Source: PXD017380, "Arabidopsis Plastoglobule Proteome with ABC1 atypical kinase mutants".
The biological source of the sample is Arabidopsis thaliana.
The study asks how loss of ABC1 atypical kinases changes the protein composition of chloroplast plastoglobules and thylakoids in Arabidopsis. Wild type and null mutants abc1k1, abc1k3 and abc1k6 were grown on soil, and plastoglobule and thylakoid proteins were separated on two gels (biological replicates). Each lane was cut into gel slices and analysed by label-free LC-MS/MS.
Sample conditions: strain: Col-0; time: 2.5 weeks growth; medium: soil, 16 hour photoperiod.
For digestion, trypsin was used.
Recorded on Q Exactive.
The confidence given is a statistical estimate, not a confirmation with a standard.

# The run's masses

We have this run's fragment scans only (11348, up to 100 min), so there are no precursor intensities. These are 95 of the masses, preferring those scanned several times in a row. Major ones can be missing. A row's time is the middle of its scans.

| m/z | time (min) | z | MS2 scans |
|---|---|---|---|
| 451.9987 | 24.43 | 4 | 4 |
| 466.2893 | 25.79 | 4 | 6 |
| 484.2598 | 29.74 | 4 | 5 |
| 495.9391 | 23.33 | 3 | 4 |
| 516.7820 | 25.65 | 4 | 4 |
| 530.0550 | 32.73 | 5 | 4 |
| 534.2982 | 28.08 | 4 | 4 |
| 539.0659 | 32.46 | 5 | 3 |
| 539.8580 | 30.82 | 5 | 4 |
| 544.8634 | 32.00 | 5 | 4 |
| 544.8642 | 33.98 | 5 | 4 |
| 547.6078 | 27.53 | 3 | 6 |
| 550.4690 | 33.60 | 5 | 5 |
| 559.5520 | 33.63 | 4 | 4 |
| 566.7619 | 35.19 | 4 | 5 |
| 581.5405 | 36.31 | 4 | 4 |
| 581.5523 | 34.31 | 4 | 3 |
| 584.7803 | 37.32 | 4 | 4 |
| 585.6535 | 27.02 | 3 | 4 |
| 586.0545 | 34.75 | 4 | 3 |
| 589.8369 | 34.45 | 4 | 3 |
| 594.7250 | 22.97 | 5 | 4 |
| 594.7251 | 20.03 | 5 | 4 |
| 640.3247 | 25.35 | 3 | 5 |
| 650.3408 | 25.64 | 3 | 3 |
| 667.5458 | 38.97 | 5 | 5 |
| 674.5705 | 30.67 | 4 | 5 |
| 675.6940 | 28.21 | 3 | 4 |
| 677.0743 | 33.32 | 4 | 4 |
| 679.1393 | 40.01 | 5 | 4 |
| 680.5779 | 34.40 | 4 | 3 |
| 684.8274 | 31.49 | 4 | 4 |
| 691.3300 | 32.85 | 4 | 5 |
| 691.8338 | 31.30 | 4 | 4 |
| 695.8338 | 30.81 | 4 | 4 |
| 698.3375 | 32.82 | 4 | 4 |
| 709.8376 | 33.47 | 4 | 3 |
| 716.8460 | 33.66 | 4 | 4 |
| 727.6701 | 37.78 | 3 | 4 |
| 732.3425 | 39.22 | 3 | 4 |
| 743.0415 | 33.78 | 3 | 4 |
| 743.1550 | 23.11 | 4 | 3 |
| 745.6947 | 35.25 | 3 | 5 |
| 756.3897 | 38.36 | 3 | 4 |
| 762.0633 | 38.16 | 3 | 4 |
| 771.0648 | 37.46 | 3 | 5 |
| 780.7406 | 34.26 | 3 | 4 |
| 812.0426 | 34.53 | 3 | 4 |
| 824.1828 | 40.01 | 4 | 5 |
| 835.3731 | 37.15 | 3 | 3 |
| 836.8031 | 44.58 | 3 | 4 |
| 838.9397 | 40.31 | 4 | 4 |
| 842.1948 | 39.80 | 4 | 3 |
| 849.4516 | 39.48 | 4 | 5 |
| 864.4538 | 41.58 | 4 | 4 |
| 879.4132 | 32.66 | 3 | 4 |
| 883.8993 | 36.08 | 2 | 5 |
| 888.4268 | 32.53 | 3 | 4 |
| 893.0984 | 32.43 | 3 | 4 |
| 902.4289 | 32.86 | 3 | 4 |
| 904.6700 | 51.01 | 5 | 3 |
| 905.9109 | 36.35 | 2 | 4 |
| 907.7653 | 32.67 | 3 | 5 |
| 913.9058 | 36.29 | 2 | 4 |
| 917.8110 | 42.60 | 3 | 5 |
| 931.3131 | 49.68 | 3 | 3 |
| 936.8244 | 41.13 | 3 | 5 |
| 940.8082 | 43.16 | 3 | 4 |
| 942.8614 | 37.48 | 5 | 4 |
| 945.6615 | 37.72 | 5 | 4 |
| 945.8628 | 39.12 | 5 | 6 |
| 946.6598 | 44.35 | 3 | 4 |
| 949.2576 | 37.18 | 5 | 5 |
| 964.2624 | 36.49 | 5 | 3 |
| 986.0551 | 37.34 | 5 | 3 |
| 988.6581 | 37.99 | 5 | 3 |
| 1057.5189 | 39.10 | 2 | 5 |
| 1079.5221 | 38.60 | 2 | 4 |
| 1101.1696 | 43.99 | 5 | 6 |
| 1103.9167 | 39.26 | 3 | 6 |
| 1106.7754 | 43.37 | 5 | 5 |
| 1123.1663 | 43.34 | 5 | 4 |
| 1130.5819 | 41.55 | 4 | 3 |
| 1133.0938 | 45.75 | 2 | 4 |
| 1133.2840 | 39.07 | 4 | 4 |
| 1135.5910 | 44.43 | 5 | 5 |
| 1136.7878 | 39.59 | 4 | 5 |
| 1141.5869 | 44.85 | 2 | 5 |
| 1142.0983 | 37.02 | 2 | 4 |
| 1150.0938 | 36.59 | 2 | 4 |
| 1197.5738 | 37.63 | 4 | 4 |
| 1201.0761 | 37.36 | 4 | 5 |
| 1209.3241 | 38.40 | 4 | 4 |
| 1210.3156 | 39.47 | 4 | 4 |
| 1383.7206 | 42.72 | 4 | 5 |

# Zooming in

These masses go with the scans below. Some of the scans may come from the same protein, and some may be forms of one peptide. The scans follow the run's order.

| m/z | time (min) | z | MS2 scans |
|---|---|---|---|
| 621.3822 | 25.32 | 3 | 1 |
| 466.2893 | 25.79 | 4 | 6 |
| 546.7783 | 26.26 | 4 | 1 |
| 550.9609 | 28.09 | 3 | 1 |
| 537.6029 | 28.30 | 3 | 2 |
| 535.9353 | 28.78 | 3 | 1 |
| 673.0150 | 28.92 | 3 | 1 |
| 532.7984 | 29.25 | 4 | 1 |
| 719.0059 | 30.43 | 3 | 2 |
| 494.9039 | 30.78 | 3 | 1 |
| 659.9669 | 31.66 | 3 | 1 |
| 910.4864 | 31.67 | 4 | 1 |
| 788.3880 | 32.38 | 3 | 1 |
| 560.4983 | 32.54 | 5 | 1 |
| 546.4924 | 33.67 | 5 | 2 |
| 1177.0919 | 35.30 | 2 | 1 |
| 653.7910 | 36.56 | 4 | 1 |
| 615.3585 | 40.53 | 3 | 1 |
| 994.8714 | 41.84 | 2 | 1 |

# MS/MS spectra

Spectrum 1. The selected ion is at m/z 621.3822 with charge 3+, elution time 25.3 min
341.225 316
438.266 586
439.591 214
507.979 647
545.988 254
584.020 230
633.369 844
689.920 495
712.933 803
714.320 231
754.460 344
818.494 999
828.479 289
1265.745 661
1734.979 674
Peptide call: LLEKIPSKRPYVPPPK, probability 0.90
From: Protein TIC 62, chloroplastic (TIC62, Q8H0U5)
Fragment assignments:
341.225: y3+
438.266: y4+
633.369: y11++
689.920: y12++
712.933: b12++
818.494: y14++
1265.745: y11+

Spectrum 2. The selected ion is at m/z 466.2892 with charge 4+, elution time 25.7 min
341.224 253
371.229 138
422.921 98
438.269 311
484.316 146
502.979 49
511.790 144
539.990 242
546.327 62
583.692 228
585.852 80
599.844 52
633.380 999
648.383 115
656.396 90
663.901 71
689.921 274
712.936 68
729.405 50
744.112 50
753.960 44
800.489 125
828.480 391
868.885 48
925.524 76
Same neutral mass as scan 1, at another charge and at about the same time. Shared peaks include that scan's b12++, y3+, y4+, y11++ and y12++.
Peptide call: LLEKIPSKRPYVPPPK, probability 0.90
From: Protein TIC 62, chloroplastic (TIC62, Q8H0U5)
Fragment assignments:
341.224: y3+
371.229: int(LEK)
438.269: y4+
484.316: b4+
502.979: y13+++
583.692: y15+++
633.380: y11++
689.921: y12++
712.936: b12++
729.405: int(PSKRPY)
753.960: y13++

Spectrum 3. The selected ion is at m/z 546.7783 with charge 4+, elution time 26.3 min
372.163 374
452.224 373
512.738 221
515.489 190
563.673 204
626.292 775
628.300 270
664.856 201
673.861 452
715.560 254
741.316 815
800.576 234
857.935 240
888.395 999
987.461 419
Peptide call: AHYVGKLENGKVFDSSYNR, probability 0.90
From: Peptidyl-prolyl cis-trans isomerase FKBP13, chloroplastic (FKBP13, Q9SCY2)
Fragment assignments:
372.163: b3+
452.224: y3+
626.292: y5+
741.316: y6+
857.935: b16-H2O++
888.395: y7+
987.461: y8+

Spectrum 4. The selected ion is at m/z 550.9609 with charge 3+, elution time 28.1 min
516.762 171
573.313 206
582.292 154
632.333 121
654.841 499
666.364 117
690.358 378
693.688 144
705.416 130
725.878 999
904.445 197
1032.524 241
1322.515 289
Peptide call: SLAAYIKNHAYSNAK, probability 0.99
From: Aminopeptidase M1 (APM1, Q8VZH2)
Fragment assignments:
516.762: y9++
573.313: y10++
582.292: y5+
654.841: y11++
690.358: y12++
725.878: y13++
904.445: y8+
1032.524: y9+

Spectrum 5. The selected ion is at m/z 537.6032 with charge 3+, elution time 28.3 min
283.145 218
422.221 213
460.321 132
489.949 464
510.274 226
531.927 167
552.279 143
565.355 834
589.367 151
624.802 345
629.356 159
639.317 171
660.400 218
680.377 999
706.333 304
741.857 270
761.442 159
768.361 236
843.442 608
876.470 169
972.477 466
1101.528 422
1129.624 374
Peptide call: KAYFEEYDYRVK, probability 0.99
From: Translocase of chloroplast 159, chloroplastic (TOC159, O81283)
Fragment assignments:
422.221: y6++
510.274: b4+
531.927: p-NH3+++
624.802: y9++
639.317: b5+
680.377: y5+
706.333: y10++
741.857: y11++
768.361: b6+
843.442: y6+
972.477: y7+
1101.528: y8+

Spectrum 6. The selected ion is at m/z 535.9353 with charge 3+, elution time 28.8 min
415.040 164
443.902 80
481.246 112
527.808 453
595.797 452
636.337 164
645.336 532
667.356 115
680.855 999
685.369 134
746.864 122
Peptide call: NMAVTQFEPADARR, probability 0.90
From: Aminopeptidase M1 (APM1, Q8VZH2)
Fragment assignments:
481.246: y8++
595.797: y10++
636.337: y11-H2O++
645.336: y11++
667.356: y6-H2O+
680.855: y12++
685.369: y6+

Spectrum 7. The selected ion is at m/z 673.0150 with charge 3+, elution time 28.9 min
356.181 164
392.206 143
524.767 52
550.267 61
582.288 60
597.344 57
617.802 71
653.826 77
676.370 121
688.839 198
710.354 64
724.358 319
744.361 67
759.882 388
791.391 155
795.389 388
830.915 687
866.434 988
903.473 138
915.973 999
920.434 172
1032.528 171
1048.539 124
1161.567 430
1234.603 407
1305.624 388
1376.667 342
Peptide call: SVVAAAAAAAADKEDGGAVSSAK, probability 0.99
From: Translocase of chloroplast 159, chloroplastic (TOC159, O81283)
Fragment assignments:
524.767: y11++
582.288: y12++
617.802: y13++
676.370: y8+
688.839: y15++
724.358: y16++
759.882: y17++
791.391: y9+
795.389: y18++
830.915: y19++
866.434: y20++
915.973: y21++
920.434: y10+
1048.539: y11+
1234.603: y13+
1305.624: y14+
1376.667: y15+

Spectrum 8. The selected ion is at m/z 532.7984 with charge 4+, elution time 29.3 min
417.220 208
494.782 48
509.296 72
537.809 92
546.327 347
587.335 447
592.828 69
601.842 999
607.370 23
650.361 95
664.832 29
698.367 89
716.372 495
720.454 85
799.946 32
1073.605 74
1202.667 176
Peptide call: ITVHRLPAEGQPLEGLQGGR, probability 0.99
From: Prolyl endopeptidase (C24_LOCUS4033, A0A5S9WNP3)
Fragment assignments:
417.220: y4+
509.296: b9++
537.809: b10++
587.335: y6+
592.828: b11-H2O++
601.842: b11++
607.370: b5+
650.361: b12++
698.367: y7-H2O+
716.372: y7+
720.454: b6+
799.946: b15++
1202.667: b11+

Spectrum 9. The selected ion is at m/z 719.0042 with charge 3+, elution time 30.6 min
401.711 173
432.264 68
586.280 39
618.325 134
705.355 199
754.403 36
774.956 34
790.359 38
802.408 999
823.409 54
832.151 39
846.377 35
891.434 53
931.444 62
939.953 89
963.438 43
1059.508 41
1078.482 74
Peptide call: EFSFGGKEVDQEPSGEGVTR, probability 0.90
From: Translocase of chloroplast 159, chloroplastic (TOC159, O81283)
Fragment assignments:
401.711: y8++
432.264: y4+
618.325: y6+
705.355: y7+
802.408: y8+
931.444: y9+
939.953: y18++
1059.508: y10+
1078.482: b10-H2O+

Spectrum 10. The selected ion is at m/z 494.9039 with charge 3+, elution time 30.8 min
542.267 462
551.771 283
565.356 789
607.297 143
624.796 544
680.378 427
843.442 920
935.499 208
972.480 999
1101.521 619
Compared with scan 5, this peptide measures about 128.10 Da lighter. Recurring here: that scan's y5+, y6+, y7+, y8+ and y9++.
Peptide call: AYFEEYDYRVK, probability 0.99
From: Translocase of chloroplast 159, chloroplastic (TOC159, O81283)
Fragment assignments:
542.267: y8-H2O++
565.356: y4+
624.796: y9++
680.378: y5+
843.442: y6+
972.480: y7+
1101.521: y8+

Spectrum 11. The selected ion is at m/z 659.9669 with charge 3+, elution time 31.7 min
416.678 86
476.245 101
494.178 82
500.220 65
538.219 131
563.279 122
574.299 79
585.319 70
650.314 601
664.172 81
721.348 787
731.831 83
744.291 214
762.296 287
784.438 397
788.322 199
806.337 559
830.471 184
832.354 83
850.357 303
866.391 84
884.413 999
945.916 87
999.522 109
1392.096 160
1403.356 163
Peptide call: SVTPEPTNPFYASSGQSGK + an aluminium ion in place of three protons (+23.958 Da) (site open), probability 0.40
From: Translocase of chloroplast 159, chloroplastic (TOC159, O81283), if the peptide is right
Fragment assignments:
476.245: y5+
538.219: b5+
563.279: y6+
650.314: y7+
721.348: y8+
788.322: y15-H2O++
832.354: b8-H2O+
850.357: b8+
866.391: y9-H2O+
884.413: y9+
945.916: y18++

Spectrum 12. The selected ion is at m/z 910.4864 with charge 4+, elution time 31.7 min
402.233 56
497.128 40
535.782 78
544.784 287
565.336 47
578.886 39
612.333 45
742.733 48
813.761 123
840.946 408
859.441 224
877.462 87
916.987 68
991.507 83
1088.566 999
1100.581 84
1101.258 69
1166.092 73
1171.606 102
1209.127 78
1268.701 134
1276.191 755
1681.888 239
Peptide call: NVKPRPLSPYASYEDLKPPTSPIPNSTTSVSPAK, probability 0.60
From: Protein TIC 62, chloroplastic (TIC62, Q8H0U5), if the peptide is right
Fragment assignments:
402.233: y4+
535.782: y11-H2O++
544.784: y11++
840.946: y17++
859.441: b15++
877.462: y9+
991.507: y10+
1088.566: y11+
1276.191: b23++

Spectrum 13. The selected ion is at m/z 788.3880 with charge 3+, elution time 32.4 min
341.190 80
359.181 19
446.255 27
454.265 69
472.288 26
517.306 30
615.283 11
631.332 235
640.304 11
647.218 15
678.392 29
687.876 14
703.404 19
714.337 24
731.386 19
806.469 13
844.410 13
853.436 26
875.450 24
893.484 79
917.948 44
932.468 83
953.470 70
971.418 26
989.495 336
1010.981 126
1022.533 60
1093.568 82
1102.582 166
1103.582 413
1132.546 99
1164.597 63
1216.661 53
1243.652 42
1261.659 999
Peptide call: VGSVDAEEDSIPAAESQFEVRK, probability 0.99
From: Translocase of chloroplast 159, chloroplastic (TOC159, O81283)
Fragment assignments:
631.332: y11++
640.304: b7-H2O+
678.392: y5+
687.876: y12++
731.386: y13++
844.410: y15-H2O++
853.436: y15++
893.484: y7+
917.948: y16++
953.470: y17++
1010.981: y18++
1022.533: y8+
1093.568: y9+
1132.546: y21++
1164.597: y10+
1243.652: y11-H2O+
1261.659: y11+

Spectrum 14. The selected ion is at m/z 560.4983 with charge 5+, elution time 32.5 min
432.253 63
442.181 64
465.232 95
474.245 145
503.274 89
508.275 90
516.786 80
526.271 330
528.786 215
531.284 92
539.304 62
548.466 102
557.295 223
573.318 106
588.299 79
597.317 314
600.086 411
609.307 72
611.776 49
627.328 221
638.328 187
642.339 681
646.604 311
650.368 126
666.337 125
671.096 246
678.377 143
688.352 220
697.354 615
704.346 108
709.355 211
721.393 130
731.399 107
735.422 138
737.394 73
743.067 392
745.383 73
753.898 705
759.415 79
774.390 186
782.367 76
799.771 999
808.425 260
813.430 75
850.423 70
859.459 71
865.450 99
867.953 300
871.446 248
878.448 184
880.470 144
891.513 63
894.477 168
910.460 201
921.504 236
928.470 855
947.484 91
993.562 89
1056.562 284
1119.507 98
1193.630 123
Peptide call: TNWGIGHGIKDILEAHKGPFTGQGHK, probability 0.99
From: Photosystem I P700 chlorophyll a apoprotein A1 (psaA, P56766)
Fragment assignments:
442.181: b4-NH3+
465.232: y13+++
526.271: y5+
528.786: y10++
597.317: y11++
609.307: y6-H2O+
627.328: y6+
638.328: b12-NH3++
678.377: y19+++
688.352: y13-H2O++
697.354: y13++
743.067: y21+++
745.383: y14-NH3++
753.898: y14++
774.390: y7+
799.771: y23+++
867.953: y16++
871.446: y8+
910.460: y9-H2O+
928.470: y9+
1056.562: y10+
1193.630: y11+

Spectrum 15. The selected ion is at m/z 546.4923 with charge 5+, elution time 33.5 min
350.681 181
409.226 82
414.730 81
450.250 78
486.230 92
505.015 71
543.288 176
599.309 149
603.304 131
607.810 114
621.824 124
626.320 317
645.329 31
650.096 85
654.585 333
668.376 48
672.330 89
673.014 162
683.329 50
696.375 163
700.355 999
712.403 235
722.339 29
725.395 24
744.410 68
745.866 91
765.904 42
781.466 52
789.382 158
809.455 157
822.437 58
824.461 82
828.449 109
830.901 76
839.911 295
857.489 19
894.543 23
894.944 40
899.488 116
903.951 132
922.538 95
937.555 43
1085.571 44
Peptide call: ILVDRDPIKTSFEEWAKPGHFSR, probability 0.99
From: Photosystem I P700 chlorophyll a apoprotein A1 (psaA, P56766)
Fragment assignments:
350.681: y6++
409.226: y3+
414.730: y7++
450.250: y8++
486.230: int(VDRD)
543.288: y9++
603.304: y5+
607.810: y10++
672.330: y11++
673.014: y17+++
683.329: y6-NH3+
700.355: y6+
712.403: b6+
745.866: y12++
789.382: y13++
809.455: b7+
822.437: b14++
828.449: y7+
830.901: y14-H2O++
839.911: y14++
894.543: a8+
894.944: y15-H2O++
899.488: y8+
903.951: y15++
922.538: b8+
1085.571: y9+

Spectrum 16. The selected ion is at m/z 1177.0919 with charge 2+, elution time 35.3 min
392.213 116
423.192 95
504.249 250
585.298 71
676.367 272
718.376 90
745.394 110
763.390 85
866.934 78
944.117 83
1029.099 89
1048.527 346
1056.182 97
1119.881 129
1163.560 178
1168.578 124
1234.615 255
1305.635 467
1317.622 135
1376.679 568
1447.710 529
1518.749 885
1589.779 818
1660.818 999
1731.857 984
Peptide call: TYASVVAAAAAAAADKEDGGAVSSAK isolated at M+1, probability 0.99
From: Translocase of chloroplast 159, chloroplastic (TOC159, O81283)
Fragment assignments:
392.213: y4+
423.192: b4+
504.249: b5-H2O+
676.367: y8+
745.394: b8-H2O+
763.390: b8+
1048.527: y11+
1163.560: y12+
1234.615: y13+
1305.635: y14+
1376.679: y15+
1447.710: y16+
1518.749: y17+
1589.779: y18+
1660.818: y19+
1731.857: y20+

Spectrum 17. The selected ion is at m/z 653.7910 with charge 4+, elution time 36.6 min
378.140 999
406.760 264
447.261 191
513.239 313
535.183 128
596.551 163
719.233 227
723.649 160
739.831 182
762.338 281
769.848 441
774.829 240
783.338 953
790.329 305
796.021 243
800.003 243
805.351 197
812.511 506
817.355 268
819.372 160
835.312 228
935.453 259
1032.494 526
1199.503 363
Peptide call: not identified

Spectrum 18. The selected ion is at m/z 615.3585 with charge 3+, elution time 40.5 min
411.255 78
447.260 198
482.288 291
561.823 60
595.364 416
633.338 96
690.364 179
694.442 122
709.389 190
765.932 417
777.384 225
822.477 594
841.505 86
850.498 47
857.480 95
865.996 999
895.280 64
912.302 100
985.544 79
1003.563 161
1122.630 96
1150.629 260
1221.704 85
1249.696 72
Peptide call: LSLLDRGFTFVIAHVR, probability 0.99
From: Prolyl endopeptidase (C24_LOCUS4033, A0A5S9WNP3)
Fragment assignments:
482.288: y4+
595.364: y5+
694.442: y6+
709.389: y12++
765.932: y13++
822.477: y14++
841.505: y7+
857.480: y15-NH3++
865.996: y15++
985.544: b9-H2O+
1003.563: b9+
1122.630: a10+
1150.629: b10+
1221.704: a11+
1249.696: b11+

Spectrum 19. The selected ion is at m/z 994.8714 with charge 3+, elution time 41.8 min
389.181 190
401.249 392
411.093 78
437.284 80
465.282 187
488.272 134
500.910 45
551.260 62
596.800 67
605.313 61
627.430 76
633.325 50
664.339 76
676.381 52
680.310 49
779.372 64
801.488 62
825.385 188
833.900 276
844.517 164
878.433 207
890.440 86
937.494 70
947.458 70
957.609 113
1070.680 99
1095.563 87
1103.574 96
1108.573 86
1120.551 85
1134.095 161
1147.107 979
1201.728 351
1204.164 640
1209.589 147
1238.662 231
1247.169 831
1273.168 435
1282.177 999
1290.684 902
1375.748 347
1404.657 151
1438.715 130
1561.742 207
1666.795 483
Peptide call: no confident match

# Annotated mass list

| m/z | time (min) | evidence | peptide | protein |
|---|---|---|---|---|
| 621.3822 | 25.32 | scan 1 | LLEKIPSKRPYVPPPK | TIC62 |
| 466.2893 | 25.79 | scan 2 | LLEKIPSKRPYVPPPK | TIC62 |
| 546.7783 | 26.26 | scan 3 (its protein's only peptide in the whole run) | AHYVGKLENGKVFDSSYNR | FKBP13 (rests on one peptide) |
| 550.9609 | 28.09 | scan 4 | SLAAYIKNHAYSNAK | APM1 |
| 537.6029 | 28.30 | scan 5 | KAYFEEYDYRVK | TOC159 |
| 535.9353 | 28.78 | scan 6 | NMAVTQFEPADARR | APM1 |
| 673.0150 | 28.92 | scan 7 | SVVAAAAAAAADKEDGGAVSSAK | TOC159 |
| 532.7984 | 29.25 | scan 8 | ITVHRLPAEGQPLEGLQGGR | Prolyl endopeptidase (A0A5S9WNP3) |
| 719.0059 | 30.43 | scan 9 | EFSFGGKEVDQEPSGEGVTR | TOC159 |
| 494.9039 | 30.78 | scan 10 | AYFEEYDYRVK | TOC159 |
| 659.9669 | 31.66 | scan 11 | SVTPEPTNPFYASSGQSGK with an aluminium ion in place of three protons (+23.958 Da); the site is not settled (only a guess) | TOC159, if the peptide is right |
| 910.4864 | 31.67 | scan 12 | NVKPRPLSPYASYEDLKPPTSPIPNSTTSVSPAK (uncertain) | TIC62, if the peptide is right |
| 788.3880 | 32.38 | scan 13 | VGSVDAEEDSIPAAESQFEVRK | TOC159 |
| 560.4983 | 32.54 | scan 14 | TNWGIGHGIKDILEAHKGPFTGQGHK | psaA |
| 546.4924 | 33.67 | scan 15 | ILVDRDPIKTSFEEWAKPGHFSR | psaA |
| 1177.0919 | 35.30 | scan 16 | TYASVVAAAAAAAADKEDGGAVSSAK isolated at M+1 | TOC159 |
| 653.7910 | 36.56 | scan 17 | not assigned | - |
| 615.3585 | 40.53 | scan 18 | LSLLDRGFTFVIAHVR | Prolyl endopeptidase (A0A5S9WNP3) |
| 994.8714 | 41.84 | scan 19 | not assigned | - |

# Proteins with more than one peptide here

- Scans 4 and 6: 2 peptides of Aminopeptidase M1 (APM1, Q8VZH2). These scans cover residues 131-144 and 414-428 of its 879 residues.
- Scans 5, 7, 9, 10, 13 and 16: 6 peptides of Translocase of chloroplast 159, chloroplastic (TOC159, O81283). These scans cover residues 24-49, 562-583, 607-626 and 1168-1179 of its 1503 residues. Scan 11 may belong here too.
- Scans 8 and 18: 2 peptides of Prolyl endopeptidase (C24_LOCUS4033, A0A5S9WNP3). These scans cover residues 445-464 and 582-597 of its 797 residues.
- Scans 14 and 15: 2 peptides of Photosystem I P700 chlorophyll a apoprotein A1 (psaA, P56766). These scans cover residues 12-34 and 311-336 of its 750 residues.